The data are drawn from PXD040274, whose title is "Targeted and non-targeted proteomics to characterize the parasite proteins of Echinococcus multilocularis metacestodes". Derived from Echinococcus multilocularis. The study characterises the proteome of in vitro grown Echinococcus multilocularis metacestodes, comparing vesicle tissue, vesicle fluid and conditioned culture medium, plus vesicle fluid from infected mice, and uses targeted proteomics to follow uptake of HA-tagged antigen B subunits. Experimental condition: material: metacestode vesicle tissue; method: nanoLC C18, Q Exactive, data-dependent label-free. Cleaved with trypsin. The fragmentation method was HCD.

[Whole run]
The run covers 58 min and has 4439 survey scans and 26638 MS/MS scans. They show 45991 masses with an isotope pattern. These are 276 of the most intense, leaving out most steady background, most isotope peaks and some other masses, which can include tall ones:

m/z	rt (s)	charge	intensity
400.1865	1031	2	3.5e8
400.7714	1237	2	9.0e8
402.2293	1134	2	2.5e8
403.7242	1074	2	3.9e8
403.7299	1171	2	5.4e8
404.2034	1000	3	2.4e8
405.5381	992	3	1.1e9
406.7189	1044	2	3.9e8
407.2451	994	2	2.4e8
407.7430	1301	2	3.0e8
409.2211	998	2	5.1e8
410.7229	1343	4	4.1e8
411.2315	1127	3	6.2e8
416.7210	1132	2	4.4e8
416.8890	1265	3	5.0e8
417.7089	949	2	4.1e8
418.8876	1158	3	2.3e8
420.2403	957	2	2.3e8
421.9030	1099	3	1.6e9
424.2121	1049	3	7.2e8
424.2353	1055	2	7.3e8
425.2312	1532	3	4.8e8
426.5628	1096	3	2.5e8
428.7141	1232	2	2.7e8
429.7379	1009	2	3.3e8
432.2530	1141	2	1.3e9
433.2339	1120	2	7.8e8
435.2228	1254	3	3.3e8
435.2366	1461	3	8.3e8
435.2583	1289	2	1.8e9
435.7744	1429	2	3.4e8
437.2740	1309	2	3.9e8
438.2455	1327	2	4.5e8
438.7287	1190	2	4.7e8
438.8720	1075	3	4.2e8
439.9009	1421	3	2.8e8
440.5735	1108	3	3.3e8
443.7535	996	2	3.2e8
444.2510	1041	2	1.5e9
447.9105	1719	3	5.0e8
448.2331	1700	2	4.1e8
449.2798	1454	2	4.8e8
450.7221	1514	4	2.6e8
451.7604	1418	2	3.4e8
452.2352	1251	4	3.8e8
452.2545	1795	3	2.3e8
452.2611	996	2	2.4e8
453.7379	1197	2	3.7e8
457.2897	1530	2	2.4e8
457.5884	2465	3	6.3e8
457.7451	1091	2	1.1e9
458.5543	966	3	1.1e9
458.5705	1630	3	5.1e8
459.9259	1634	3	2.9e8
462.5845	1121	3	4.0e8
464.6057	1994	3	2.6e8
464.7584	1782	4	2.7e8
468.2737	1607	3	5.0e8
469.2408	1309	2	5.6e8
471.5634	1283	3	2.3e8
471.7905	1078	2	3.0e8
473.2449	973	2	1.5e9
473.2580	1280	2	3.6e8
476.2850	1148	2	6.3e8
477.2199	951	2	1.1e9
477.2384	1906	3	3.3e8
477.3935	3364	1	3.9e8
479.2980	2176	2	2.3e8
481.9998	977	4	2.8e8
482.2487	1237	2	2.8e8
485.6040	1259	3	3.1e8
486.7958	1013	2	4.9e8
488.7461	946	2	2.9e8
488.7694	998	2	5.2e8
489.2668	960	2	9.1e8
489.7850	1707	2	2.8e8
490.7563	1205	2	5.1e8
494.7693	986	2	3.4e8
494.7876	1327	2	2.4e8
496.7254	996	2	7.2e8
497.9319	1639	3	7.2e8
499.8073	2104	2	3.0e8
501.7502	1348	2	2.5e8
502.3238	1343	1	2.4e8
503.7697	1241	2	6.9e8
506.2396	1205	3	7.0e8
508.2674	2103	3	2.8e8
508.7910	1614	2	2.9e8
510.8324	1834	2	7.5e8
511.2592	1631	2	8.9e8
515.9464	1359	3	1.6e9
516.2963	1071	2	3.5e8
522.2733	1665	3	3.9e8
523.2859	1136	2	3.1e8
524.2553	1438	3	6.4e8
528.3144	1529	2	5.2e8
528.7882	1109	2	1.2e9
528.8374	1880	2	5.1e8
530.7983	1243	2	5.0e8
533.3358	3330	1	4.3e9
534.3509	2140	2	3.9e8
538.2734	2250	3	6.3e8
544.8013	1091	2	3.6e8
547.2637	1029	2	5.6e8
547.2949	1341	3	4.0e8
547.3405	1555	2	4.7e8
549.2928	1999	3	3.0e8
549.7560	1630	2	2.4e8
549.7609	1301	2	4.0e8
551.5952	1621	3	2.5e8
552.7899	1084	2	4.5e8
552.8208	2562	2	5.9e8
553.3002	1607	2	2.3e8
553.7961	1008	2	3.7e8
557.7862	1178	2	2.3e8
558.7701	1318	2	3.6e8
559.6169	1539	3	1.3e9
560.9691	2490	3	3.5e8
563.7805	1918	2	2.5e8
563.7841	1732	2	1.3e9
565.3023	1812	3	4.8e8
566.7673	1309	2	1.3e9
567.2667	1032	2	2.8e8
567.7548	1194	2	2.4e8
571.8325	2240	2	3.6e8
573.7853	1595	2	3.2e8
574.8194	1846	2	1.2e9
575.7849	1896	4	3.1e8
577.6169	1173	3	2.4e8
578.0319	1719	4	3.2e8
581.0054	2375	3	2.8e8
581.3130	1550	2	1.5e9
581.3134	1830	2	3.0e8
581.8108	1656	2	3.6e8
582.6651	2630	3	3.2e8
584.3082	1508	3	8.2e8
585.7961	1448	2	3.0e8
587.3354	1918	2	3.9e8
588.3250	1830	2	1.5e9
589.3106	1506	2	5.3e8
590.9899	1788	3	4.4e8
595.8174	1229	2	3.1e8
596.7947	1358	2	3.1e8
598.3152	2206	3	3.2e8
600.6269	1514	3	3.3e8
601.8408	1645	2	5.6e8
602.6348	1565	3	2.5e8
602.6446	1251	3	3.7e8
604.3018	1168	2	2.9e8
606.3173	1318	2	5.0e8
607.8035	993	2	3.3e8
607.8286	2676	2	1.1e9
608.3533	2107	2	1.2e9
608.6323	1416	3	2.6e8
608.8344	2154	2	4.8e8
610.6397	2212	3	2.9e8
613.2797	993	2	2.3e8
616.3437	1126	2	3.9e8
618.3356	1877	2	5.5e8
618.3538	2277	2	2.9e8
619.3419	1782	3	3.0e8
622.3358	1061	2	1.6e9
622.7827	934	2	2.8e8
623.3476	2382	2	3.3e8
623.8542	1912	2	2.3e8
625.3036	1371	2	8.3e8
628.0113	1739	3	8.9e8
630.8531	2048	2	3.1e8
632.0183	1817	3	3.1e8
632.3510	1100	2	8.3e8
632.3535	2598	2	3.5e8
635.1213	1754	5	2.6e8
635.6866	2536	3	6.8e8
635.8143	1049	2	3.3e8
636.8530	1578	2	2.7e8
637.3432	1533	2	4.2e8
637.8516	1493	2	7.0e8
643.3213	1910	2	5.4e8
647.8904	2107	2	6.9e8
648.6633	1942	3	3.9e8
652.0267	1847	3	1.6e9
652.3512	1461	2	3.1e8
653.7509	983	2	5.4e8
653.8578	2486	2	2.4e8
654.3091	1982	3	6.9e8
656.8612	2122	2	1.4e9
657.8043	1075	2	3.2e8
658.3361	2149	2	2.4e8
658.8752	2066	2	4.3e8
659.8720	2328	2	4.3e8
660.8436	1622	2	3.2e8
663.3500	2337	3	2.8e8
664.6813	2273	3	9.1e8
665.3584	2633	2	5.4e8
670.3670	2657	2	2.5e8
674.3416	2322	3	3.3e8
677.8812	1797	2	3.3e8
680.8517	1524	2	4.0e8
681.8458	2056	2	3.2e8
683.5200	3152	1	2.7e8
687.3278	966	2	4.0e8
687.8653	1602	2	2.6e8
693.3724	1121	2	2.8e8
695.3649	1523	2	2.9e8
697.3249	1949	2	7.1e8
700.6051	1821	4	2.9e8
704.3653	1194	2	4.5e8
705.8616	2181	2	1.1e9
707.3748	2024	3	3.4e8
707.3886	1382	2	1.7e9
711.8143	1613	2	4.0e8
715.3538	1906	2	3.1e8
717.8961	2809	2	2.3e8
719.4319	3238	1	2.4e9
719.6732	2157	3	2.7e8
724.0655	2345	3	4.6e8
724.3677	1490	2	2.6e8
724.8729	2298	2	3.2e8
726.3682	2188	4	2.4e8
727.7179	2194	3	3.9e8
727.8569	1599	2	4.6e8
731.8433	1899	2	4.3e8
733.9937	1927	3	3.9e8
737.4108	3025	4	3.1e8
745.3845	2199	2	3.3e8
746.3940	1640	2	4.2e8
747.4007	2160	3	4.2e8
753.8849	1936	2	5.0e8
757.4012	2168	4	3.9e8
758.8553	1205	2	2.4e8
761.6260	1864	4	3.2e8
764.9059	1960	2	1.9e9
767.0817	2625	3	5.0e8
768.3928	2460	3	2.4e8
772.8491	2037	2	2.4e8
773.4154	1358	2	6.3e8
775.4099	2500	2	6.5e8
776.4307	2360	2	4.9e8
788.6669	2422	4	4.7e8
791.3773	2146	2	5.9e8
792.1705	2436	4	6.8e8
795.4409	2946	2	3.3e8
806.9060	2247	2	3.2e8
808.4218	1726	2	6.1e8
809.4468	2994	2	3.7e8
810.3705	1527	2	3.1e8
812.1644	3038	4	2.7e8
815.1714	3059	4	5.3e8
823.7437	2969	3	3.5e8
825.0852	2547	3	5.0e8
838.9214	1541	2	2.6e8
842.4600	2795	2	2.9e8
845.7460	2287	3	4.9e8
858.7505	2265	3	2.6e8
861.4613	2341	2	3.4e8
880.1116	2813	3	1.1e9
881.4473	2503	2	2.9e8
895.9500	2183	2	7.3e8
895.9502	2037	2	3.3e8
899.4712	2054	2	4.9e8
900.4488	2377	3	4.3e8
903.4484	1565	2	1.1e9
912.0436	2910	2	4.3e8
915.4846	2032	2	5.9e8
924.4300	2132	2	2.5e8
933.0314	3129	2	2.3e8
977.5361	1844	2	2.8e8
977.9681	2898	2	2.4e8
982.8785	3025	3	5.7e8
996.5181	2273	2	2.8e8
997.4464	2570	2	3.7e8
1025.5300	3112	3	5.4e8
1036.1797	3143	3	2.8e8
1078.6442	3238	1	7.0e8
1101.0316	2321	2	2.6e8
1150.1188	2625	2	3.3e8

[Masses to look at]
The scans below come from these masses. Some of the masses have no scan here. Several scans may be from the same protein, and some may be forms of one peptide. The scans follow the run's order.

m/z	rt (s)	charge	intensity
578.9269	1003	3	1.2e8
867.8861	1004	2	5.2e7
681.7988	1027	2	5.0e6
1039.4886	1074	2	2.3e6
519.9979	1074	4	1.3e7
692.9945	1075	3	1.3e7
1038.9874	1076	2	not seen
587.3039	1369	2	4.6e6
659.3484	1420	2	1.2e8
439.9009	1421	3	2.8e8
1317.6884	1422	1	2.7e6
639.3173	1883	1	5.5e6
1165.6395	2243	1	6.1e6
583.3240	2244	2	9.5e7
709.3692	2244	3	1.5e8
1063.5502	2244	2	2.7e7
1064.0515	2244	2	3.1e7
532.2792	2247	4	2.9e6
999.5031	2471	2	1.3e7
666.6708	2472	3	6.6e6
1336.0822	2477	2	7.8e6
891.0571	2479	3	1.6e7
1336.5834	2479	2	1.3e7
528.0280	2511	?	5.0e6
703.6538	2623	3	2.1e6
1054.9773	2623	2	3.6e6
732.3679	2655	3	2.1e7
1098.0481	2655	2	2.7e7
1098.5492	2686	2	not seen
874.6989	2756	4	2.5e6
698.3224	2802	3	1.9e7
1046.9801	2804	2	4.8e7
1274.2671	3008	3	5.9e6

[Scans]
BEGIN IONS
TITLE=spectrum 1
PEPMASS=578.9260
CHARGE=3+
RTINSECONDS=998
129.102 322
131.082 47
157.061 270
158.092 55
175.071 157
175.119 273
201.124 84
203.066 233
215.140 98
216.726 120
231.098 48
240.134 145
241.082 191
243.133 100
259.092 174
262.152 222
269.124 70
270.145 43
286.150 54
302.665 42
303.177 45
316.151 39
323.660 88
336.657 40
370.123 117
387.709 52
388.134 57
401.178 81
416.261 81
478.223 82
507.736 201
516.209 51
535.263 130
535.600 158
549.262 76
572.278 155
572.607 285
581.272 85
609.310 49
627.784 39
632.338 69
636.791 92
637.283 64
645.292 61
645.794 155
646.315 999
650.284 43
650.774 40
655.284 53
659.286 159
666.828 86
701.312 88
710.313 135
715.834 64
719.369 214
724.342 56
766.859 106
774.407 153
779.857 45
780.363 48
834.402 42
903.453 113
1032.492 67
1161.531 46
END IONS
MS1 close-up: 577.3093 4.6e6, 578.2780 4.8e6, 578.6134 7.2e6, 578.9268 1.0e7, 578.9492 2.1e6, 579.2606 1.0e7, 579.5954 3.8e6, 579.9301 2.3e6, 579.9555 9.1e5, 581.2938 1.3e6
Peaks accounted for:
mz,ion
158.092,y1-NH3
175.071,a2
175.119,y1
203.066,b2
215.140,LE-CO internal
231.098,EE-CO internal
241.082,EE-H2O internal
243.133,LE internal
259.092,EE internal
262.152,y2
316.151,b3
323.660,y6^2
370.123,EEE-H2O internal
387.709,y7^2
388.134,EEE internal
478.223,y4
549.262,y5
581.272,y10^2
636.791,y11-H2O^2
637.283,y11-NH3^2
645.794,y11^2
646.315,y6
701.312,y12-H2O^2
710.313,y12^2
766.859,y13^2
774.407,y7
903.453,y8
1032.492,y9
1161.531,y10
Candidates, best first:
#1 SDLEEEEEKPASESR (near certain)
From: Eukaryotic translation elongation factor 1 (EmuJ_000113800, A0A087VYS3)

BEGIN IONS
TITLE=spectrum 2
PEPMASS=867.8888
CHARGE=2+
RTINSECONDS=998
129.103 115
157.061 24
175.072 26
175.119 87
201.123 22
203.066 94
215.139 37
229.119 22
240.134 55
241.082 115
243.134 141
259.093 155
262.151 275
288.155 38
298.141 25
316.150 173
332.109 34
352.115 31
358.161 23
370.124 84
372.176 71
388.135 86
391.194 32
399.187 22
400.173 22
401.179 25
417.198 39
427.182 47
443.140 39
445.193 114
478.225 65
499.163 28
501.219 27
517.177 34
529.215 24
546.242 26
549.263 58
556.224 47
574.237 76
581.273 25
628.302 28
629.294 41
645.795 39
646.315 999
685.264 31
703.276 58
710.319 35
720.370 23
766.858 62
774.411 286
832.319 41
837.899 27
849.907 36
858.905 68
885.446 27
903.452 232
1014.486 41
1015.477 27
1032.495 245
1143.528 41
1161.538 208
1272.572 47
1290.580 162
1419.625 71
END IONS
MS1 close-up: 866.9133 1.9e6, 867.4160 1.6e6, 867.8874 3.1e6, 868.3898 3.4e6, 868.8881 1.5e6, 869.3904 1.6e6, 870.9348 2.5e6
Same neutral mass as scan 1, in a different charge state and at about the same time. The peaks in common include scan 1's y7, y8, y9, y10, y10^2, y11^2, y12^2 and y13^2.
Peaks accounted for:
mz,ion
175.072,a2
175.119,y1
201.123,DL-CO internal
203.066,b2
215.139,LE-CO internal
229.119,DL internal
241.082,EE-H2O internal
243.134,LE internal
259.093,EE internal
262.151,y2
288.155,a3
298.141,b3-H2O
316.150,b3
358.161,DLE internal
370.124,EEE-H2O internal
372.176,LEE internal
388.135,EEE internal
391.194,y3
417.198,a4
427.182,b4-H2O
445.193,b4
478.225,y4
501.219,LEEE internal
517.177,EEEE internal
546.242,a5
549.263,y5
556.224,b5-H2O
574.237,b5
581.273,y10^2
628.302,y6-H2O
629.294,y6-NH3
645.795,y11^2
646.315,y6
685.264,b6-H2O
703.276,b6
710.319,y12^2
766.858,y13^2
774.411,y7
832.319,b7
885.446,y8-H2O
903.452,y8
1014.486,y9-H2O
1015.477,y9-NH3
1032.495,y9
1143.528,y10-H2O
1161.538,y10
1272.572,y11-H2O
1290.580,y11
1419.625,y12
Candidates, best first:
#1 SDLEEEEEKPASESR (near certain)
From: Eukaryotic translation elongation factor 1 (EmuJ_000113800, A0A087VYS3)

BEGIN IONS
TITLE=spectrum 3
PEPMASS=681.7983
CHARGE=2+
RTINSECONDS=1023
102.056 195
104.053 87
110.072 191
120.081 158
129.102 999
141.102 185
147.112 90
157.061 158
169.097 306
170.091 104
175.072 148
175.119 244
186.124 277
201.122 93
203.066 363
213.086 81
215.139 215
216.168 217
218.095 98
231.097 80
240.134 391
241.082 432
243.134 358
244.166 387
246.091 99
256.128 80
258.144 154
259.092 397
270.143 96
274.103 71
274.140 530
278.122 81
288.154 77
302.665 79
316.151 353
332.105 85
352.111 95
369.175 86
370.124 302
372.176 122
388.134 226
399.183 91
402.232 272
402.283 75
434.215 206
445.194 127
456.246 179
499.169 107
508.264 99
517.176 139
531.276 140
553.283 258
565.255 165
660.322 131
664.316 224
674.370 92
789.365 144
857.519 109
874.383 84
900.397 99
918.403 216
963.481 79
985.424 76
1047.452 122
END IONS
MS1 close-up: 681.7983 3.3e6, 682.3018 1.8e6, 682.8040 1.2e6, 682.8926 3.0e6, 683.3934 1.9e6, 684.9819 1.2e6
Compared with scan 1, this peptide measures about 372.17 Da lighter. The peaks in common include that scan's b2 and b3. Shifted by that mass: that scan's y6 to 274.140 (y3 here), y7 to 402.232 (y4 here), y8 to 531.276 (y5 here), y9 to 660.322 (y6 here), y10 to 789.365 (y7 here).
Peaks accounted for:
mz,ion
102.056,immonium E
175.072,a2
203.066,b2
256.128,y3-H2O
274.140,y3
288.154,a3
316.151,b3
370.124,EEE-H2O internal
372.176,LEE internal
388.134,EEE internal
402.232,y4
445.194,b4
517.176,EEEE internal
531.276,y5
660.322,y6
789.365,y7
900.397,y8-H2O
918.403,y8
1047.452,y9
Candidates, best first:
#1 SDLEEEEEKPAS (near certain)
From: Eukaryotic translation elongation factor 1 (EmuJ_000113800, A0A087VYS3)

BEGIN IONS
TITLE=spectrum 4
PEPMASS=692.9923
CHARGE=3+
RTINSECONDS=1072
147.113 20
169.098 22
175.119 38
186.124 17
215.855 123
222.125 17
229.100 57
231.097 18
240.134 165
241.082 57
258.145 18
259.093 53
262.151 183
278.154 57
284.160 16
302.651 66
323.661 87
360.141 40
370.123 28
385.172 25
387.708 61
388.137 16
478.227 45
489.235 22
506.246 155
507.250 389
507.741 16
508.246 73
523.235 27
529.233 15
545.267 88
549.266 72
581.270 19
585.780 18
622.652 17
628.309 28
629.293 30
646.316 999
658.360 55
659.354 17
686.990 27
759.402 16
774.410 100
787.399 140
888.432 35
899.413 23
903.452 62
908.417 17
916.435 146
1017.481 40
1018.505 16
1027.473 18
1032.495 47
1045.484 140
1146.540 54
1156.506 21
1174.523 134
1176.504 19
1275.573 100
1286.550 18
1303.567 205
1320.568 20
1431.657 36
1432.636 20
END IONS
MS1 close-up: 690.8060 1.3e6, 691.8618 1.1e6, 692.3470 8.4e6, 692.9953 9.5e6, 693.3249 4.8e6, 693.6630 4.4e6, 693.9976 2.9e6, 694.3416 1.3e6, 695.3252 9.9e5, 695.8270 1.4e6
Compared with scan 2, this peptide measures about 342.19 Da heavier. The peaks in common include that scan's y2, y4, y5, y6, y7, y8, y9 and y10^2. Shifted by that mass: scan 2's b2 to 545.267 (b5 here), b4 to 787.399 (b7 here), b5 to 916.435 (b8 here), b6 to 1045.484 (b9 here), b7 to 1174.523 (b10 here).
Peaks accounted for:
mz,ion
169.098,b2-H2O
175.119,y1
231.097,EE-CO internal
240.134,EK-H2O internal
241.082,EE-H2O internal
258.145,EK internal
259.093,EE internal
262.151,y2
323.661,y6^2
370.123,EEE-H2O internal
385.172,PASE internal
387.708,y7^2
388.137,EEE internal
478.227,y4
507.741,y9-H2O^2
545.267,b5
549.266,y5
581.270,y10^2
628.309,y6-H2O
629.293,y6-NH3
646.316,y6
658.360,b6
686.990,precursor-H2O^3
759.402,a7
774.410,y7
787.399,b7
899.413,b8-NH3
903.452,y8
908.417,b16^2
916.435,b8
1017.481,a9
1027.473,b9-H2O
1032.495,y9
1045.484,b9
1156.506,b10-H2O
1174.523,b10
1275.573,a11
1286.550,b11-NH3
1303.567,b11
1431.657,b12
Candidates, best first:
#1 VSRSDLEEEEEKPASESR (near certain)
From: Eukaryotic translation elongation factor 1 (EmuJ_000113800, A0A087VYS3)

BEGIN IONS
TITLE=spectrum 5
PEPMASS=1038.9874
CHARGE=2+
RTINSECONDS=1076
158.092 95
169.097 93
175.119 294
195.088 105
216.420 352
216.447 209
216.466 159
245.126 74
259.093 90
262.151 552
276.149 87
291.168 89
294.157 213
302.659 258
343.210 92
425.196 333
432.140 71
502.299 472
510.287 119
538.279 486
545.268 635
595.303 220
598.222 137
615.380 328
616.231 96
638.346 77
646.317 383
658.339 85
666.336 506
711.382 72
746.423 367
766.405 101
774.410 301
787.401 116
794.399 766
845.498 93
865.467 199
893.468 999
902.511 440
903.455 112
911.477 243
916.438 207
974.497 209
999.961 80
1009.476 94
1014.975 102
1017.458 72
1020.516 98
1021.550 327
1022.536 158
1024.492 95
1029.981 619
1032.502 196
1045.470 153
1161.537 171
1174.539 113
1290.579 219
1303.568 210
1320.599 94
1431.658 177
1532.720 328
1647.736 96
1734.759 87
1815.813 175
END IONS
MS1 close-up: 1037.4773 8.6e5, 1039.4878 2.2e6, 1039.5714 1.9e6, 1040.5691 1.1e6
Same neutral mass as scan 4, at another charge and at about the same time. The peaks in common include scan 4's b11, b12, y1, y2, y6, y7, y8 and y9.
Peaks accounted for:
mz,ion
158.092,y1-NH3
169.097,b2-H2O
175.119,y1
245.126,y2-NH3
262.151,y2
343.210,b3
545.268,b5
646.317,y6
774.410,y7
787.401,b7
903.455,y8
916.438,b8
1029.981,precursor-H2O^2
1032.502,y9
1045.470,b9
1161.537,y10
1290.579,y11
1303.568,b11
1431.658,b12
1532.720,y13
1647.736,y14
1734.759,y15
1815.813,b16
Candidates, best first:
#1 VSRSDLEEEEEKPASESR (near certain)
From: Eukaryotic translation elongation factor 1 (EmuJ_000113800, A0A087VYS3)

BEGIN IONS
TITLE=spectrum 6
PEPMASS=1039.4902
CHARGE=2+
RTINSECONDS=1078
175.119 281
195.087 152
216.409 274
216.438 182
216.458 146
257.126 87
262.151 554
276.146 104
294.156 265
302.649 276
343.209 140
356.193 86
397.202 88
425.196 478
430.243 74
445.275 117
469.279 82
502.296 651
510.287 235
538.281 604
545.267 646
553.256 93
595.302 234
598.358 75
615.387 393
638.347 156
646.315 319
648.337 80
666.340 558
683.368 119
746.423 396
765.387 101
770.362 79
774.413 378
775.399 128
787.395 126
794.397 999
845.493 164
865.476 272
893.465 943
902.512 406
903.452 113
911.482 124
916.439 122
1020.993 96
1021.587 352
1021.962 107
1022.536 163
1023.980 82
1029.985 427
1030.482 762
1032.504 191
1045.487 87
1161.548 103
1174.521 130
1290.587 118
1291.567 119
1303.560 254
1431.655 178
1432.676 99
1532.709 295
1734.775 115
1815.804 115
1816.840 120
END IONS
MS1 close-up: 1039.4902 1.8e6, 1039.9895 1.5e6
Peaks accounted for:
mz,ion
175.119,y1
262.151,y2
343.209,b3
430.243,b4
545.267,b5
646.315,y6
770.362,b7-NH3
774.413,y7
787.395,b7
903.452,y8
916.439,b8
1029.985,precursor-H2O^2
1030.482,precursor-NH3^2
1032.504,y9
1045.487,b9
1161.548,y10
1174.521,b10
1290.587,y11
1303.560,b11
1431.655,b12
1532.709,y13
1734.775,y15
1815.804,b16
Candidates, best first:
#1 VSRSDLEEEEEKPASESR picked at isotope +1 (near certain)
From: Eukaryotic translation elongation factor 1 (EmuJ_000113800, A0A087VYS3)

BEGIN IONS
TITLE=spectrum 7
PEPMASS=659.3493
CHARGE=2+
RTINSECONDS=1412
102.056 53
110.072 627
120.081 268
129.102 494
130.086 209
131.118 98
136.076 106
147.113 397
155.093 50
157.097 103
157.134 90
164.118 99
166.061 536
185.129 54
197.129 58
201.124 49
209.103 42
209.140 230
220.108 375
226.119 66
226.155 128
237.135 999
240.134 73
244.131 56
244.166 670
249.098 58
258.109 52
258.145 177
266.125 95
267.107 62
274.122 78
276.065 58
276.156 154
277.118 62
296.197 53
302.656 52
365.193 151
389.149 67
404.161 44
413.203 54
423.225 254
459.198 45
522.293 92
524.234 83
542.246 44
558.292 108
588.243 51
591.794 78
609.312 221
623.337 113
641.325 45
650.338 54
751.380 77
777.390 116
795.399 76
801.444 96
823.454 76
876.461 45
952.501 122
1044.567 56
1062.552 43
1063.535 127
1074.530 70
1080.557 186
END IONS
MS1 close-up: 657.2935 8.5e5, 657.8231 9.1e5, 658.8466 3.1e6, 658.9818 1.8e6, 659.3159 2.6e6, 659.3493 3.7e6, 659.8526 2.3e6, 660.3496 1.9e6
Peaks accounted for:
mz,ion
102.056,immonium E
110.072,immonium H
120.081,immonium F
129.102,y1-H2O
130.086,y1-NH3
147.113,y1
201.124,SL internal
209.140,a2
237.135,b2
258.109,QE internal
258.145,y2-H2O
266.125,HQ internal
276.156,y2
277.118,FE internal
365.193,b3
423.225,y3
522.293,y4
609.312,y10^2
623.337,y5
650.338,precursor-NH3^2
777.390,b7-H2O
795.399,b7
823.454,y7
876.461,b8-H2O
952.501,y8
1062.552,y9-H2O
1063.535,y9-NH3
1080.557,y9
Candidates, best first:
#1 VHQESLTVFEK picked at isotope +1 (very likely)
#2 LC(+57.02)DKPVVFDPK (long shot)
Another sequence also explains some of the peaks.
From: Endophilin B1 (EmuJ_000550800, A0A068Y7A4)

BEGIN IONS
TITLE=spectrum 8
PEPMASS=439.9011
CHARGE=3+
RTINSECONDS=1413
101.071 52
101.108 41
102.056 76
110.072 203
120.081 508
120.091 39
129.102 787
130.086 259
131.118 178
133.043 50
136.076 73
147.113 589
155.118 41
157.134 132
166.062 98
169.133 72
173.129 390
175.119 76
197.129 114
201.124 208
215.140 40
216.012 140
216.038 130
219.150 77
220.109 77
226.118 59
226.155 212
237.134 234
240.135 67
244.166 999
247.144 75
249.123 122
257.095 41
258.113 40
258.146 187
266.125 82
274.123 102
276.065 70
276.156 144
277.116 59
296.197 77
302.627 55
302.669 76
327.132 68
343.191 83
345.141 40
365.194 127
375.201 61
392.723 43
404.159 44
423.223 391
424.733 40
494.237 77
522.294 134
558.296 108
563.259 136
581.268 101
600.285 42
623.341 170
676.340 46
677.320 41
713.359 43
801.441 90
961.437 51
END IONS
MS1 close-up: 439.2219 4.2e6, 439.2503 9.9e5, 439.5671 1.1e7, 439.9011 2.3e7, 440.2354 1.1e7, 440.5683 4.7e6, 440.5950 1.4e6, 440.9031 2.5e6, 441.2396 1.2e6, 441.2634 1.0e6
Peaks accounted for:
mz,ion
101.108,immonium K
120.081,immonium F
129.102,y1-H2O
130.086,y1-NH3
133.043,immonium C(cam)
147.113,y1
226.155,y2-H2O
244.166,y2
274.123,b2
296.197,PVV internal
392.723,y7-NH3^2
404.159,C(+57.02)DK internal
558.296,PVVFD internal
713.359,b6
801.441,y7
Candidates, best first:
#1 LC(+57.02)DKPVVFDPK (very likely)
From: Eukaryotic translation elongation factor 1 (EmuJ_000113800, A0A087VYS3)
Probably co-isolated: VHQESLTVFEK, charge 3, m/z 439.57; its peaks: b2 237.134, y2 276.156, b3 365.194, y3 423.223, b4 494.237, y4 522.294, b5 581.268, y5 623.341

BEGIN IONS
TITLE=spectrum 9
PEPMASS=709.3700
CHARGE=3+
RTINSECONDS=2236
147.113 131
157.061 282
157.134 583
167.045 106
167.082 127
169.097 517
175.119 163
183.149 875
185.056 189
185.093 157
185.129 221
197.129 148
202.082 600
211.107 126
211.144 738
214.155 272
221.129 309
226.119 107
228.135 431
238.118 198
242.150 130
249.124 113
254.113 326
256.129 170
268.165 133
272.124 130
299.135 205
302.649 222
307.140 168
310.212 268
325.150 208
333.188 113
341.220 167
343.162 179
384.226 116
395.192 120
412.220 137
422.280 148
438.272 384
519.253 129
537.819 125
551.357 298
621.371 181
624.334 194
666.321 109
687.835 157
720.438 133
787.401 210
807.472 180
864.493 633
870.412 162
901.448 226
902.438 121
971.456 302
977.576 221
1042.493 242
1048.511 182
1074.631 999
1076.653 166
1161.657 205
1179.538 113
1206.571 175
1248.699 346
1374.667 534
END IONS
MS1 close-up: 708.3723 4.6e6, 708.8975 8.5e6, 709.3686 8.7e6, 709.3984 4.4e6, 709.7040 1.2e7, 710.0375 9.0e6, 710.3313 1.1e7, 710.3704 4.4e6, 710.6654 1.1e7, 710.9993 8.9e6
Peaks accounted for:
mz,ion
147.113,y1
185.056,b2-NH3
202.082,b2
299.135,b3
384.226,a4
395.192,b4-NH3
412.220,b4
422.280,y3
624.334,y5
687.835,y12^2
787.401,y6
901.448,y7
1048.511,y8
1206.571,y10
1374.667,y12
Candidates, best first:
#1 SNPLVQLPAGTFNYSDFKK (near certain)
From: Eukaryotic translation elongation factor 1 (EmuJ_000113800, A0A087VYS3)
Probably co-isolated: AITFIDEC(+57.02)HATGFFGETGR, charge 3, m/z 710.33; its peaks: y1 175.119, b2 185.129, y3 333.188, y5 519.253, y6 666.321, y8 870.412, y9 971.456, y10 1042.493

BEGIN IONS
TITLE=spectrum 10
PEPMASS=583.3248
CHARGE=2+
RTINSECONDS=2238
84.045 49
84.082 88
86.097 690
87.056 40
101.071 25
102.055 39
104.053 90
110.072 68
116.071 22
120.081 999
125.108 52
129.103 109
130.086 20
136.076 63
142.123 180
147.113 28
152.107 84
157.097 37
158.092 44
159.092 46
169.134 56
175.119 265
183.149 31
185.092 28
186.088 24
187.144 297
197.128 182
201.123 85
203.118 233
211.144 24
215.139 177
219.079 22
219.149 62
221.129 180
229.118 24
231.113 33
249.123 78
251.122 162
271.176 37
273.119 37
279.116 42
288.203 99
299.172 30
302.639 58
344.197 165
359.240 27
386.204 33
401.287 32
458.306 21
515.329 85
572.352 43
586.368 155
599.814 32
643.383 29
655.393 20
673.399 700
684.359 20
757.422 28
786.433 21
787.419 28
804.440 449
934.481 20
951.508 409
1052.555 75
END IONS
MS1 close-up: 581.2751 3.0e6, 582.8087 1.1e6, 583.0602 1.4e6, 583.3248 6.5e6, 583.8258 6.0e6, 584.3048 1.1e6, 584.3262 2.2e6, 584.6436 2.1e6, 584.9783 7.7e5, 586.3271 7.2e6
Peaks accounted for:
mz,ion
86.097,immonium L/I
87.056,immonium N
104.053,immonium M
120.081,immonium F
158.092,y1-NH3
175.119,y1
186.088,AN internal
187.144,a2
197.128,b2-H2O
215.139,b2
219.079,MS internal
221.129,TF-CO internal
231.113,TF-H2O internal
249.123,TF internal
251.122,FM-CO internal
271.176,y2-NH3
273.119,SAN internal
279.116,FM internal
288.203,y2
299.172,ANL internal
344.197,b3-H2O
386.204,SANL internal
401.287,y3
515.329,y4
586.368,y5
655.393,y6-H2O
673.399,y6
786.433,y7-H2O
787.419,y7-NH3
804.440,y7
934.481,y8-NH3
951.508,y8
1052.555,y9
Candidates, best first:
#1 LTFMSANLLR (near certain)
From: Eukaryotic translation elongation factor 1 (EmuJ_000113800, A0A087VYS3)

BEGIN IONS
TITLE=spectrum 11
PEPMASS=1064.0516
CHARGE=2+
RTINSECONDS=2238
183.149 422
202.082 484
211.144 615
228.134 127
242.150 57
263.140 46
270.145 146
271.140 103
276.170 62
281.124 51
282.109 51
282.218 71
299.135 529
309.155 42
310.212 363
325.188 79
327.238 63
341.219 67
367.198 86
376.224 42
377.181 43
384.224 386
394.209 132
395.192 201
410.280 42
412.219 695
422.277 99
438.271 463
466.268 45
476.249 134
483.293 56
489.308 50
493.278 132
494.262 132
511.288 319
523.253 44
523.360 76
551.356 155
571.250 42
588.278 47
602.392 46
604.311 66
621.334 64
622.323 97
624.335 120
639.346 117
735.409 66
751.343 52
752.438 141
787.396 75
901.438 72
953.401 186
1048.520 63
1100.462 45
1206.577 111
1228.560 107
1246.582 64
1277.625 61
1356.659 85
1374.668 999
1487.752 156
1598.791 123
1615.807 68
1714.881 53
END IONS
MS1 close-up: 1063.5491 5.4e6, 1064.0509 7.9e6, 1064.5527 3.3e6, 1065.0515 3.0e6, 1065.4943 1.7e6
Peaks accounted for:
mz,ion
183.149,PL-CO internal
202.082,b2
211.144,PL internal
228.134,VQ internal
242.150,QL internal
271.140,a3
276.170,FK internal
281.124,b3-H2O
282.109,b3-NH3
299.135,b3
310.212,PLV internal
325.188,NPL internal
341.219,LVQ internal
377.181,AGTF internal
384.224,a4
394.209,b4-H2O
395.192,b4-NH3
412.219,b4
422.277,y3
438.271,PLVQ internal
483.293,a5
493.278,b5-H2O
494.262,b5-NH3
511.288,b5
551.356,PLVQL internal
588.278,PAGTFN internal
621.334,b6-H2O
622.323,b6-NH3
624.335,y5
639.346,b6
735.409,b7-NH3
787.396,y6
901.438,y7
1206.577,y10
1277.625,y11
1356.659,y12-H2O
1374.668,y12
1487.752,y13
1598.791,y14-NH3
1615.807,y14
1714.881,y15
Candidates, best first:
#1 SNPLVQLPAGTFNYSDFKK picked at isotope +1 (near certain)
From: Eukaryotic translation elongation factor 1 (EmuJ_000113800, A0A087VYS3)

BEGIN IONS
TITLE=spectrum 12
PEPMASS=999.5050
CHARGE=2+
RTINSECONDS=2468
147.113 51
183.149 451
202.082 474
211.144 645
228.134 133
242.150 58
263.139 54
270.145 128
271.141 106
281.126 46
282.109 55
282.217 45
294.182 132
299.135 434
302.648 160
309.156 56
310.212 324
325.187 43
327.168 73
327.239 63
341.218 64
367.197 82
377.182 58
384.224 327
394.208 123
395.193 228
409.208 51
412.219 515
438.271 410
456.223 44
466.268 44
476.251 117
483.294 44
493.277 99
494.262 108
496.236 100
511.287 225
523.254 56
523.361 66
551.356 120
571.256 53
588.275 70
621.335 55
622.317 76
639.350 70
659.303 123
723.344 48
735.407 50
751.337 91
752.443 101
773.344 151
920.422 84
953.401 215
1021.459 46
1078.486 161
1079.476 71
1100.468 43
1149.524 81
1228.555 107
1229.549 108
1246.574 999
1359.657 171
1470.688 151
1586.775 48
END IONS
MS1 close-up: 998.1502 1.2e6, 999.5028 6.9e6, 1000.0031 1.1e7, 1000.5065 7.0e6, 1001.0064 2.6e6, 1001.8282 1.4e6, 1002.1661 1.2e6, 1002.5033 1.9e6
Relative to scan 9, this peptide measures about 128.09 Da lighter. Recurring here: scan 9's b2, b3, b4 and y1. Moved by the same mass: that scan's y3 to 294.182 (y2 here), y5 to 496.236 (y4 here), y6 to 659.303 (y5 here), y7 to 773.344 (y6 here), y8 to 920.422 (y7 here).
Peaks accounted for:
mz,ion
147.113,y1
183.149,PL-CO internal
202.082,b2
211.144,PL internal
228.134,VQ internal
242.150,QL internal
271.141,a3
281.126,b3-H2O
282.109,b3-NH3
294.182,y2
299.135,b3
310.212,PLV internal
325.187,NPL internal
327.168,PAGT internal
341.218,LVQ internal
377.182,AGTF internal
384.224,a4
394.208,b4-H2O
395.193,b4-NH3
409.208,y3
412.219,b4
438.271,PLVQ internal
483.294,a5
493.277,b5-H2O
494.262,b5-NH3
496.236,y4
511.287,b5
551.356,PLVQL internal
588.275,PAGTFN internal
621.335,b6-H2O
622.317,b6-NH3
639.350,b6
659.303,y5
735.407,b7-NH3
773.344,y6
920.422,y7
1021.459,y8
1078.486,y9
1149.524,y10
1228.555,y11-H2O
1229.549,y11-NH3
1246.574,y11
1359.657,y12
1470.688,y13-NH3
1586.775,y14
Candidates, best first:
#1 SNPLVQLPAGTFNYSDFK (near certain)
From: Eukaryotic translation elongation factor 1 (EmuJ_000113800, A0A087VYS3)

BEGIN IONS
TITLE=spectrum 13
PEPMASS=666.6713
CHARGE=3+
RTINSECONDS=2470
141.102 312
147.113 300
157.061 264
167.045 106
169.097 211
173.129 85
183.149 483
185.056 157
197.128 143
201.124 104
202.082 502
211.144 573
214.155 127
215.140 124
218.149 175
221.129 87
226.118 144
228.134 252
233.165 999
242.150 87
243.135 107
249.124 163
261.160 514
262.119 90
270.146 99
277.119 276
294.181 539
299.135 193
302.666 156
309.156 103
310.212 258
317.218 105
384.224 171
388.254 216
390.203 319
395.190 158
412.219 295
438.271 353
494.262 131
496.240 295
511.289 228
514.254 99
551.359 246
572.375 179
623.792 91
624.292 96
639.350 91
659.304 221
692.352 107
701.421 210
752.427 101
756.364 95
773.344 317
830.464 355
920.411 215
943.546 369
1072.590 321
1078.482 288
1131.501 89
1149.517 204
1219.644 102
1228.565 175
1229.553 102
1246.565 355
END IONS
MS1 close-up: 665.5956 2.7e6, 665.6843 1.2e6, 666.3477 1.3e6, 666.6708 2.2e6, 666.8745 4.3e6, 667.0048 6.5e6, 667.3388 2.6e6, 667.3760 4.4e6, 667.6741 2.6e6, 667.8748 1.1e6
The same neutral mass as scan 12, in a different charge state and at about the same time. The peaks in common include that scan's y2, y4, y5, y6, y7, y9, y10 and y11.
Peaks accounted for:
mz,ion
147.113,y1
185.056,b2-NH3
202.082,b2
226.118,PAG internal
294.181,y2
299.135,b3
310.212,PLV internal
384.224,a4
395.190,b4-NH3
412.219,b4
438.271,PLVQ internal
494.262,b5-NH3
496.240,y4
511.289,b5
551.359,PLVQL internal
623.792,y11^2
624.292,y11^2 iso1
639.350,b6
659.304,y5
752.427,b7
773.344,y6
920.411,y7
1078.482,y9
1131.501,y10-H2O
1149.517,y10
1228.565,y11-H2O
1229.553,y11-NH3
1246.565,y11
Candidates, best first:
#1 SNPLVQLPAGTFNYSDFK (near certain)
From: Eukaryotic translation elongation factor 1 (EmuJ_000113800, A0A087VYS3)

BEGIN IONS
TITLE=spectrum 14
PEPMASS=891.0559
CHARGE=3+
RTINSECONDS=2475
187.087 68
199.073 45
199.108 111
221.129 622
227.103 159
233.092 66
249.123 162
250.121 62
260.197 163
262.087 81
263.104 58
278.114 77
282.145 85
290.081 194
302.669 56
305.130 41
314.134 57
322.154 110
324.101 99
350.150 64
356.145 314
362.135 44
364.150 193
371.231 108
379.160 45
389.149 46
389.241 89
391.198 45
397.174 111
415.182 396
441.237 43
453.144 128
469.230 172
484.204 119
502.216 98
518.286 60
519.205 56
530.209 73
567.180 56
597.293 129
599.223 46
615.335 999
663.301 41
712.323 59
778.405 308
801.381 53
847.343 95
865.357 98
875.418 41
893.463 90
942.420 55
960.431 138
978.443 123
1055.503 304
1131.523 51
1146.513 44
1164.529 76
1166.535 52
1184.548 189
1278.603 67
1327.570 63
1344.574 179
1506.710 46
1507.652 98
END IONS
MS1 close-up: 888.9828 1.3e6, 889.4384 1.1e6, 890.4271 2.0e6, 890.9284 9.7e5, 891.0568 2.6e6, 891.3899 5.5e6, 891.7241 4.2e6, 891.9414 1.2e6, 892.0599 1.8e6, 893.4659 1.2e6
Peaks accounted for:
mz,ion
199.108,PT internal
221.129,a2
227.103,PE internal
249.123,b2
250.121,YN-CO internal
260.197,y2
262.087,C(+57.02)E-CO internal
263.104,FD internal
278.114,YN internal
290.081,C(+57.02)E internal
314.134,DPT internal
322.154,WY-CO internal
324.101,YC(+57.02) internal
350.150,WY internal
356.145,PEE internal
364.150,b3
371.231,y3-H2O
389.241,y3
415.182,DPTT internal
453.144,YC(+57.02)E internal
469.230,PEEL internal
502.216,PTTDS internal
518.286,y4
615.335,y5
663.301,b6
778.405,y6
847.343,b8-H2O
865.357,b8
875.418,y7-NH3
960.431,b9-H2O
978.443,b9
1055.503,y8
1146.513,b10-H2O
1164.529,b10
1166.535,y9-H2O
1184.548,y9
1327.570,b11
1344.574,y10
1507.652,y11
Candidates, best first:
#1 TFDPTTDSIWYC(+57.02)EYNYPEELK (near certain)
From: Eukaryotic translation elongation factor 1 (EmuJ_000113800, A0A087VYS3)

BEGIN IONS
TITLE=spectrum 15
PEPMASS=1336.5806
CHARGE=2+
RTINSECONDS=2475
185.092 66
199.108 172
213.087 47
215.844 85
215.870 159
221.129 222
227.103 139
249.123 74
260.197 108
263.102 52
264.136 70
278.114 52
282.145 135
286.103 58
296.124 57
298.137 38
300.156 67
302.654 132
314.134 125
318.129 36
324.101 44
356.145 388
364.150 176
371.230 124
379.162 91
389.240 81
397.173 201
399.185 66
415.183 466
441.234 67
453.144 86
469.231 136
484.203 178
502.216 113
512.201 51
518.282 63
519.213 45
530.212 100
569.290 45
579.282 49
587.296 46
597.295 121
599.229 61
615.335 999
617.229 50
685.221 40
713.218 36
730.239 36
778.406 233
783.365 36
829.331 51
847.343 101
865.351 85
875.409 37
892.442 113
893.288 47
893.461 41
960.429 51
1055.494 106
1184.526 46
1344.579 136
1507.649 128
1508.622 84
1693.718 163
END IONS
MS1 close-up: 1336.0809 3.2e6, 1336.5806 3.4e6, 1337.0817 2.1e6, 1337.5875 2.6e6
Peaks accounted for:
mz,ion
185.092,DP-CO internal
199.108,PT internal
213.087,DP internal
221.129,a2
227.103,PE internal
249.123,b2
260.197,y2
263.102,FD internal
278.114,YN internal
282.145,PTT-H2O internal
296.124,DPT-H2O internal
300.156,PTT internal
314.134,DPT internal
318.129,TTD internal
324.101,YC(+57.02) internal
356.145,PEE internal
364.150,b3
371.230,y3-H2O
389.240,y3
415.183,DPTT internal
453.144,YC(+57.02)E internal
469.231,PEEL internal
502.216,PTTDS internal
518.282,y4
615.335,y5
778.406,y6
847.343,b8-H2O
865.351,b8
875.409,y7-NH3
892.442,y7
960.429,b9-H2O
1344.579,y10
1507.649,y11
1693.718,y12
Candidates, best first:
#1 TFDPTTDSIWYC(+57.02)EYNYPEELK picked at isotope +1 (near certain)
From: Eukaryotic translation elongation factor 1 (EmuJ_000113800, A0A087VYS3)

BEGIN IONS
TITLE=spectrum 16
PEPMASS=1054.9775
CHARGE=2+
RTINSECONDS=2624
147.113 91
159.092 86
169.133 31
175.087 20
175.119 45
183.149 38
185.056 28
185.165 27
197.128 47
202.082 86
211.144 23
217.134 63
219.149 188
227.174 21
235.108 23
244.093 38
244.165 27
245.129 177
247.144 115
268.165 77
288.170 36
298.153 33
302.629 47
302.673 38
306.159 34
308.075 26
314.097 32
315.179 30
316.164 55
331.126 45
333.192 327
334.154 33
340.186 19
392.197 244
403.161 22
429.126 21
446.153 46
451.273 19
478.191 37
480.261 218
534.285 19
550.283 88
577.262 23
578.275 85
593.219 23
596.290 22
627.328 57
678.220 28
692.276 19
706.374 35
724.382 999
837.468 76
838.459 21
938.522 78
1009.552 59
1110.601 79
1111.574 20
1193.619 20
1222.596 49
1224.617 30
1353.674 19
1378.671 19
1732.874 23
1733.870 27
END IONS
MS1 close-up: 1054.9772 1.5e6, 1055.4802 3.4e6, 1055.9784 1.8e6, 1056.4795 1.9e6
Peaks accounted for:
mz,ion
147.113,y1
159.092,immonium W
183.149,IP-CO internal
202.082,SN internal
211.144,IP internal
217.134,PF-CO internal
219.149,a2
235.108,FS internal
244.093,NE internal
245.129,PF internal
247.144,b2
306.159,FW-CO internal
308.075,C(+57.02)M(+15.99) internal
316.164,b3-H2O
331.126,SNE internal
333.192,y2
334.154,FW internal
392.197,PFF internal
446.153,SNED internal
478.191,FSNE internal
480.261,y3
577.262,b5
578.275,PFFW internal
627.328,y4
724.382,y5
837.468,y6
938.522,y7
1009.552,y8
1110.601,y9
1353.674,y11-CH4SO
Candidates, best first:
#1 VFSNEDC(+57.02)M(+15.99)TATIPFFWK (near certain)
From: Eukaryotic translation elongation factor 1 (EmuJ_000113800, A0A087VYS3)

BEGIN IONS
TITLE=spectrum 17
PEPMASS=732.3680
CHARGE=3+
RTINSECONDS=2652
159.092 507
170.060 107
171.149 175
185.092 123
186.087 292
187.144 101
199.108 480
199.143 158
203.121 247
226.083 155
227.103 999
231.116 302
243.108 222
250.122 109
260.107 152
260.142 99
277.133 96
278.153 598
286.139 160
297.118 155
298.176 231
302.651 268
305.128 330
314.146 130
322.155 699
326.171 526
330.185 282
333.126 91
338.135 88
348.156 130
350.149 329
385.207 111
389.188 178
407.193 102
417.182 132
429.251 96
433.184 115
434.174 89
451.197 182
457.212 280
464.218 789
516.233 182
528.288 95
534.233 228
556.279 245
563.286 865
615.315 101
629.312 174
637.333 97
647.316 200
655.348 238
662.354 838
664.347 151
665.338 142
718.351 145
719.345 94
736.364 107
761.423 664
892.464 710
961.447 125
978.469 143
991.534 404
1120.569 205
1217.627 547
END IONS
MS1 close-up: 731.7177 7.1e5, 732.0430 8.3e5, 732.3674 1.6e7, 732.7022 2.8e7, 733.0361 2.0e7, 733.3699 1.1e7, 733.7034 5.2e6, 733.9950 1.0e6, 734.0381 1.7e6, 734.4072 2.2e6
Peaks accounted for:
mz,ion
159.092,immonium W
171.149,VV-CO internal
186.087,AN internal
199.108,PE-CO internal
199.143,VV internal
203.121,VM-CO internal
227.103,PE internal
231.116,VM internal
243.108,NQ internal
260.142,y2-H2O
278.153,y2
286.139,VGE internal
314.146,ANQ internal
322.155,a2
326.171,PEV internal
330.185,VMV internal
350.149,b2
385.207,VVGE internal
389.188,y3-H2O
407.193,y3
417.182,VGEM internal
429.251,VMVV internal
433.184,b3-H2O
451.197,b3
457.212,PEVM internal
464.218,y4
534.233,b4-H2O
556.279,PEVMV internal
563.286,y5
647.316,b5-H2O
655.348,PEVMVV internal
662.354,y6
664.347,y12-H2O^2
718.351,b6-H2O
736.364,b6
761.423,y7
892.464,y8
961.447,b8-NH3
978.469,b8
991.534,y9
1120.569,y10
1217.627,y11
Candidates, best first:
#1 WYTTIANQPEVMVVVGEMK (near certain)
From: Eukaryotic translation elongation factor 1 (EmuJ_000113800, A0A087VYS3)

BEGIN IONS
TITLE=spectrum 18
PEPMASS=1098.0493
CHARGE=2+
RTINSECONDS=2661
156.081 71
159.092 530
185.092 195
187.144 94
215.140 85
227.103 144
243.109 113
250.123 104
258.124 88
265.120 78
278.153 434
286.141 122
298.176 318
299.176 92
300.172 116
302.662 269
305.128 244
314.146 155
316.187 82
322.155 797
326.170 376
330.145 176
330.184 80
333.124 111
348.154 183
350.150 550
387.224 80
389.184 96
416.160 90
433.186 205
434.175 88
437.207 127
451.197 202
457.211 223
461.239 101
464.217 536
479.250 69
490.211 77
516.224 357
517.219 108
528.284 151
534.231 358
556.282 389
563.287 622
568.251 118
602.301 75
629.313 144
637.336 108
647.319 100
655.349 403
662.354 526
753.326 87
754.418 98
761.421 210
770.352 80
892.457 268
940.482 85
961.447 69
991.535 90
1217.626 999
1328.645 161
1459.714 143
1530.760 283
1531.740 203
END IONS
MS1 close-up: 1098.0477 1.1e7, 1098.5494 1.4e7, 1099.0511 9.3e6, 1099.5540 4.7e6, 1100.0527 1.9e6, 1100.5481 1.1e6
Same neutral mass as scan 17, at another charge and at about the same time. The peaks in common include scan 17's y2, y4, y5, y6, y7, y8, y9 and y11.
Peaks accounted for:
mz,ion
159.092,immonium W
187.144,TI-CO internal
215.140,TI internal
227.103,PE internal
243.109,NQ internal
265.120,YT internal
278.153,y2
286.141,VGE internal
298.176,TTI-H2O internal
314.146,ANQ internal
316.187,TTI internal
322.155,a2
326.170,PEV internal
330.184,VMV internal
350.150,b2
387.224,TTIA internal
389.184,y3-H2O
433.186,b3-H2O
451.197,b3
457.211,PEVM internal
464.217,y4
479.250,YTTI internal
534.231,b4-H2O
556.282,PEVMV internal
563.287,y5
647.319,b5-H2O
655.349,PEVMVV internal
662.354,y6
761.421,y7
892.457,y8
961.447,b8-NH3
991.535,y9
1217.626,y11
1530.760,y14
Candidates, best first:
#1 WYTTIANQPEVMVVVGEMK (near certain)
From: Eukaryotic translation elongation factor 1 (EmuJ_000113800, A0A087VYS3)

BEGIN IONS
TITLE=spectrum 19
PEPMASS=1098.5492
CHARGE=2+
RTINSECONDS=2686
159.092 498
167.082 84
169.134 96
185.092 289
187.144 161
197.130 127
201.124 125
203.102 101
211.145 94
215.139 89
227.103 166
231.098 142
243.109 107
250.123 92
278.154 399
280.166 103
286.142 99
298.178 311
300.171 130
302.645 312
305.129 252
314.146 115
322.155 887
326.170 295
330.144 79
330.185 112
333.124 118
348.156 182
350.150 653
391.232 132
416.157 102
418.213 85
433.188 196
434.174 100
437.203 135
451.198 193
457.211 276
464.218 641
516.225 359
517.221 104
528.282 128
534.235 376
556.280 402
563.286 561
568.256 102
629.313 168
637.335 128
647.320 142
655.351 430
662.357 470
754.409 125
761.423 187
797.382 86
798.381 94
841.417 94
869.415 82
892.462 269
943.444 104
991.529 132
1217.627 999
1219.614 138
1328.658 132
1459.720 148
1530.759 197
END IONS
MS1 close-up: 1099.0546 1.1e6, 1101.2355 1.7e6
Peaks accounted for:
mz,ion
159.092,immonium W
185.092,TT-H2O internal
187.144,TI-CO internal
197.130,TI-H2O internal
203.102,TT internal
215.139,TI internal
227.103,PE internal
243.109,NQ internal
278.154,y2
286.142,VGE internal
314.146,ANQ internal
322.155,a2
326.170,PEV internal
330.185,VMV internal
350.150,b2
433.188,b3-H2O
451.198,b3
457.211,PEVM internal
464.218,y4
534.235,b4-H2O
556.280,PEVMV internal
563.286,y5
647.320,b5-H2O
655.351,PEVMVV internal
662.357,y6
761.423,y7
892.462,y8
991.529,y9
1217.627,y11
1328.658,y12-NH3
1459.720,y13
1530.759,y14
Candidates, best first:
#1 WYTTIANQPEVMVVVGEMK picked at isotope +1 (near certain)
From: Eukaryotic translation elongation factor 1 (EmuJ_000113800, A0A087VYS3)

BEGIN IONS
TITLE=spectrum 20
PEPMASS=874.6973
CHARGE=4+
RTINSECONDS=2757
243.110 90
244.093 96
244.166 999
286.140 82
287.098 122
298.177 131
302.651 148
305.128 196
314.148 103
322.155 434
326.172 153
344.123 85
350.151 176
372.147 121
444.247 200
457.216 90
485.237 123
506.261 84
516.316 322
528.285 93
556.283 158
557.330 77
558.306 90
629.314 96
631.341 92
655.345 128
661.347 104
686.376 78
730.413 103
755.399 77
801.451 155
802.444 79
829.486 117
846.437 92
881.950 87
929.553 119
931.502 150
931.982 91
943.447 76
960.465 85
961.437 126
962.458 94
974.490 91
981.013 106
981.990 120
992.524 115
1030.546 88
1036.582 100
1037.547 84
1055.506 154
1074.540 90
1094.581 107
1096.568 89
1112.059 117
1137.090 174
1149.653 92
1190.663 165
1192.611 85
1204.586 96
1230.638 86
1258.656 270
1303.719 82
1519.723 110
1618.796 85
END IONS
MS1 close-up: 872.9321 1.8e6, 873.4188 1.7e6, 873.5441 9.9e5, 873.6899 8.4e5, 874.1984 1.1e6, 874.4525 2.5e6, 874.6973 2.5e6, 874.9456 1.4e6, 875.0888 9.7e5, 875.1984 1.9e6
Peaks accounted for:
mz,ion
244.166,y2
286.140,VGE internal
314.148,ANQ internal
322.155,a2
326.172,PEV internal
350.151,b2
506.261,y4
556.283,PEVMV internal
655.345,PEVMVV internal
801.451,y7
881.950,y15^2
929.553,y8
960.465,b8-H2O
961.437,b8-NH3
981.013,y17^2
1030.546,y18^2
1258.656,y22^2
Candidates, best first:
#1 WYTTIANQPEVMVVVGEMKLC(+57.02)DKPVVFDPK picked at isotope +2 (very likely)
From: Eukaryotic translation elongation factor 1 (EmuJ_000113800, A0A087VYS3)

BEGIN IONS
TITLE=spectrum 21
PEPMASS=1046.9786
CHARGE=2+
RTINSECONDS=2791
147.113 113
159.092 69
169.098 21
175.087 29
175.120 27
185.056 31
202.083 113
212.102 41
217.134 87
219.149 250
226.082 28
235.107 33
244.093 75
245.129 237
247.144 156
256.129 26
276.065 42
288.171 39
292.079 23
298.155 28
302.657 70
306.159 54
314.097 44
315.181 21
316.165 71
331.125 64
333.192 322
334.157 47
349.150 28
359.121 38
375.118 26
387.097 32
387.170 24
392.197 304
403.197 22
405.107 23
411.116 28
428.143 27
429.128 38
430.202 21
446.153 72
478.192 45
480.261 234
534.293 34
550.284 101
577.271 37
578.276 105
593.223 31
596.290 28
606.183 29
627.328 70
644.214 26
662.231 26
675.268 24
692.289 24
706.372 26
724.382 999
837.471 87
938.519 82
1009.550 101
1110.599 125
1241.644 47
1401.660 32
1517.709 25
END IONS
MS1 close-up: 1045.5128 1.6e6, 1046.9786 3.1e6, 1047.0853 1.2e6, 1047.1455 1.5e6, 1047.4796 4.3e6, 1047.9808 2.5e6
Against scan 16, this peptide measures about 16.00 Da lighter. Recurring here: scan 16's y2, y3, y4, y5, y6, y7, y8 and y9.
Peaks accounted for:
mz,ion
147.113,y1
159.092,immonium W
202.083,SN internal
217.134,PF-CO internal
219.149,a2
226.082,NE-H2O internal
235.107,FS internal
244.093,NE internal
245.129,PF internal
247.144,b2
276.065,DC(+57.02) internal
292.079,C(+57.02)M internal
306.159,FW-CO internal
315.181,y2-H2O
316.165,b3-H2O
331.125,SNE internal
333.192,y2
334.157,FW internal
349.150,FSN internal
359.121,NED internal
387.097,EDC(+57.02)-H2O internal
392.197,PFF internal
405.107,EDC(+57.02) internal
446.153,SNED internal
478.192,FSNE internal
480.261,y3
578.276,PFFW internal
627.328,y4
675.268,b6-NH3
692.289,b6
724.382,y5
837.471,y6
938.519,y7
1009.550,y8
1110.599,y9
1241.644,y10
1401.660,y11
Candidates, best first:
#1 VFSNEDC(+57.02)MTATIPFFWK (near certain)
From: Eukaryotic translation elongation factor 1 (EmuJ_000113800, A0A087VYS3)

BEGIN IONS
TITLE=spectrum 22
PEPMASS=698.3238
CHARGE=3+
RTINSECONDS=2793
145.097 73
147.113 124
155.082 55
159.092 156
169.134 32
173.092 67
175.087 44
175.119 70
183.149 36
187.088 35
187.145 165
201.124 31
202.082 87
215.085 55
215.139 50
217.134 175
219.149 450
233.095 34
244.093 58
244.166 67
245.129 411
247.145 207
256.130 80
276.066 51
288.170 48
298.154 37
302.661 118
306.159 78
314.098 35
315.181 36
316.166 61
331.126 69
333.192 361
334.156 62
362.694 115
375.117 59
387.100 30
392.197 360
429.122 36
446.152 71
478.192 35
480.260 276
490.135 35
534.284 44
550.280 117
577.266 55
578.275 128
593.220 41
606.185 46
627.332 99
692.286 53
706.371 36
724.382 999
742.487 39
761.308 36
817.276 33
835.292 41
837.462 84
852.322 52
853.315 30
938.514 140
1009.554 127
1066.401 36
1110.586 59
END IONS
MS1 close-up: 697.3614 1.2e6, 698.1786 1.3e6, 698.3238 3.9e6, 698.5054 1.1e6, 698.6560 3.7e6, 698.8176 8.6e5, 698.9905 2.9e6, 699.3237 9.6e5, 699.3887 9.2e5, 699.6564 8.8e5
Same neutral mass as scan 21, at another charge and at about the same time. The peaks in common include scan 21's y2, y3, y4, y5, y6, y7, y8 and y9.
Peaks accounted for:
mz,ion
145.097,TA-CO internal
147.113,y1
155.082,TA-H2O internal
159.092,immonium W
173.092,TA internal
187.145,TI-CO internal
202.082,SN internal
215.085,MT-H2O internal
215.139,TI internal
217.134,PF-CO internal
219.149,a2
233.095,MT internal
244.093,NE internal
245.129,PF internal
247.145,b2
276.066,DC(+57.02) internal
306.159,FW-CO internal
315.181,y2-H2O
316.166,b3-H2O
331.126,SNE internal
333.192,y2
334.156,FW internal
362.694,y5^2
392.197,PFF internal
446.152,SNED internal
478.192,FSNE internal
480.260,y3
577.266,b5
578.275,PFFW internal
627.332,y4
692.286,b6
724.382,y5
835.292,b7-NH3
837.462,y6
852.322,b7
938.514,y7
1009.554,y8
1066.401,b9-H2O
1110.586,y9
Candidates, best first:
#1 VFSNEDC(+57.02)MTATIPFFWK (near certain)
From: Eukaryotic translation elongation factor 1 (EmuJ_000113800, A0A087VYS3)

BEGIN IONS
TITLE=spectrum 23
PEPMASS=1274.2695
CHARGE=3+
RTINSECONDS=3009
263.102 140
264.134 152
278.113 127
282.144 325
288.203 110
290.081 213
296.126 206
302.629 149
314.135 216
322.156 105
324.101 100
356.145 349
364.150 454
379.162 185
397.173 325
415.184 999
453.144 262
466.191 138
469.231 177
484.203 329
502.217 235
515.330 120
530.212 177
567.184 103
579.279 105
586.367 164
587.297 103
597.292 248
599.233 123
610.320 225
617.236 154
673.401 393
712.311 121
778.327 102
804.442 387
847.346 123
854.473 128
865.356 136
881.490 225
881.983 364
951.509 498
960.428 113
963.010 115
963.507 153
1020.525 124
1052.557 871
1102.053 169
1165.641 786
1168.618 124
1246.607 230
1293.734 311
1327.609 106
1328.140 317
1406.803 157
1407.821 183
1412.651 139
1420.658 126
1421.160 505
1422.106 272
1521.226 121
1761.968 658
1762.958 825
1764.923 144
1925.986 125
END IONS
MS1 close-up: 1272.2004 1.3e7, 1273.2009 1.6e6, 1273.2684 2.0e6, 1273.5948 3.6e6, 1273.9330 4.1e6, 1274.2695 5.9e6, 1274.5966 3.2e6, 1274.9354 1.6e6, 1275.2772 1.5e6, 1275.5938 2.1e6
Peaks accounted for:
mz,ion
263.102,FD internal
288.203,y2
290.081,C(+57.02)E internal
296.126,DPT-H2O internal
314.135,DPT internal
324.101,YC(+57.02) internal
356.145,PEE internal
364.150,b3
415.184,DPTT internal
453.144,YC(+57.02)E internal
469.231,PEEL internal
502.217,PTTDS internal
515.330,y4
586.367,y5
673.401,y6
778.327,b7
804.442,y7
847.346,b8-H2O
865.356,b8
881.490,y15^2
951.509,y8
960.428,b9-H2O
963.010,y16^2
963.507,y16^2 iso1
1020.525,y17^2
1052.557,y9
1102.053,y18^2
1165.641,y10
1246.607,y20^2
1293.734,y11
1328.140,y21^2
1406.803,y12
1412.651,y22-NH3^2
1421.160,y22^2
1521.226,y24^2
1761.968,y15
1762.958,y15 iso1
Candidates, best first:
#1 TFDPTTDSIWYC(+57.02)EYN(+0.98)YPEELKLTFMSANLLR picked at isotope +2 (very likely)
From: Eukaryotic translation elongation factor 1 (EmuJ_000113800, A0A087VYS3)

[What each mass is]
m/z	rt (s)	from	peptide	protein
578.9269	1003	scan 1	SDLEEEEEKPASESR	Eukaryotic translation elongation factor 1 (A0A087VYS3)
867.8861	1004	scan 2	SDLEEEEEKPASESR	Eukaryotic translation elongation factor 1 (A0A087VYS3)
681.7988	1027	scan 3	SDLEEEEEKPAS	Eukaryotic translation elongation factor 1 (A0A087VYS3)
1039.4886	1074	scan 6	VSRSDLEEEEEKPASESR picked at isotope +1	Eukaryotic translation elongation factor 1 (A0A087VYS3)
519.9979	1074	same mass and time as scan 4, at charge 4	VSRSDLEEEEEKPASESR	Eukaryotic translation elongation factor 1 (A0A087VYS3)
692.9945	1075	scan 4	VSRSDLEEEEEKPASESR	Eukaryotic translation elongation factor 1 (A0A087VYS3)
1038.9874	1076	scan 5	VSRSDLEEEEEKPASESR	Eukaryotic translation elongation factor 1 (A0A087VYS3)
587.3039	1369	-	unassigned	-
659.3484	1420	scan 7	VHQESLTVFEK picked at isotope +1	Endophilin B1 (A0A068Y7A4)
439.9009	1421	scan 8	LC(+57.02)DKPVVFDPK	Eukaryotic translation elongation factor 1 (A0A087VYS3)
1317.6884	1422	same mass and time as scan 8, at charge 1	LC(+57.02)DKPVVFDPK	Eukaryotic translation elongation factor 1 (A0A087VYS3)
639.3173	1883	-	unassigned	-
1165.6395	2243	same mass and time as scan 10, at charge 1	LTFMSANLLR	Eukaryotic translation elongation factor 1 (A0A087VYS3)
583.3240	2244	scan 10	LTFMSANLLR	Eukaryotic translation elongation factor 1 (A0A087VYS3)
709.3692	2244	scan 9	SNPLVQLPAGTFNYSDFKK	Eukaryotic translation elongation factor 1 (A0A087VYS3)
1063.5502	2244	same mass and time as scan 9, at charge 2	SNPLVQLPAGTFNYSDFKK	Eukaryotic translation elongation factor 1 (A0A087VYS3)
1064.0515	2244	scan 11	SNPLVQLPAGTFNYSDFKK picked at isotope +1	Eukaryotic translation elongation factor 1 (A0A087VYS3)
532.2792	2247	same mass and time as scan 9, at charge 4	SNPLVQLPAGTFNYSDFKK	Eukaryotic translation elongation factor 1 (A0A087VYS3)
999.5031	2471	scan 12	SNPLVQLPAGTFNYSDFK	Eukaryotic translation elongation factor 1 (A0A087VYS3)
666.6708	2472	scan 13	SNPLVQLPAGTFNYSDFK	Eukaryotic translation elongation factor 1 (A0A087VYS3)
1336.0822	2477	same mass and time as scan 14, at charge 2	TFDPTTDSIWYC(+57.02)EYNYPEELK	Eukaryotic translation elongation factor 1 (A0A087VYS3)
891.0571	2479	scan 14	TFDPTTDSIWYC(+57.02)EYNYPEELK	Eukaryotic translation elongation factor 1 (A0A087VYS3)
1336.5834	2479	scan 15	TFDPTTDSIWYC(+57.02)EYNYPEELK picked at isotope +1	Eukaryotic translation elongation factor 1 (A0A087VYS3)
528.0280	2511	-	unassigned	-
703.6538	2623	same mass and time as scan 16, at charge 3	VFSNEDC(+57.02)M(+15.99)TATIPFFWK	Eukaryotic translation elongation factor 1 (A0A087VYS3)
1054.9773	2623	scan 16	VFSNEDC(+57.02)M(+15.99)TATIPFFWK	Eukaryotic translation elongation factor 1 (A0A087VYS3)
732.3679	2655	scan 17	WYTTIANQPEVMVVVGEMK	Eukaryotic translation elongation factor 1 (A0A087VYS3)
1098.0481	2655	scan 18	WYTTIANQPEVMVVVGEMK	Eukaryotic translation elongation factor 1 (A0A087VYS3)
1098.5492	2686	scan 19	WYTTIANQPEVMVVVGEMK picked at isotope +1	Eukaryotic translation elongation factor 1 (A0A087VYS3)
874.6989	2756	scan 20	WYTTIANQPEVMVVVGEMKLC(+57.02)DKPVVFDPK picked at isotope +2	Eukaryotic translation elongation factor 1 (A0A087VYS3)
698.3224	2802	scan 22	VFSNEDC(+57.02)MTATIPFFWK	Eukaryotic translation elongation factor 1 (A0A087VYS3)
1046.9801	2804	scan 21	VFSNEDC(+57.02)MTATIPFFWK	Eukaryotic translation elongation factor 1 (A0A087VYS3)
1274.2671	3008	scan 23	TFDPTTDSIWYC(+57.02)EYN(+0.98)YPEELKLTFMSANLLR picked at isotope +2	Eukaryotic translation elongation factor 1 (A0A087VYS3)

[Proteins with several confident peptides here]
- Scans 1, 2, 3, 4, 5, 6, 8, 9, 10, 11, 12, 13, 14, 15, 16, 17, 18, 19, 20, 21, 22 and 23: 12 peptides of Eukaryotic translation elongation factor 1 (EmuJ_000113800, A0A087VYS3). These scans cover residues 184-213 and 244-328 of its 420 residues.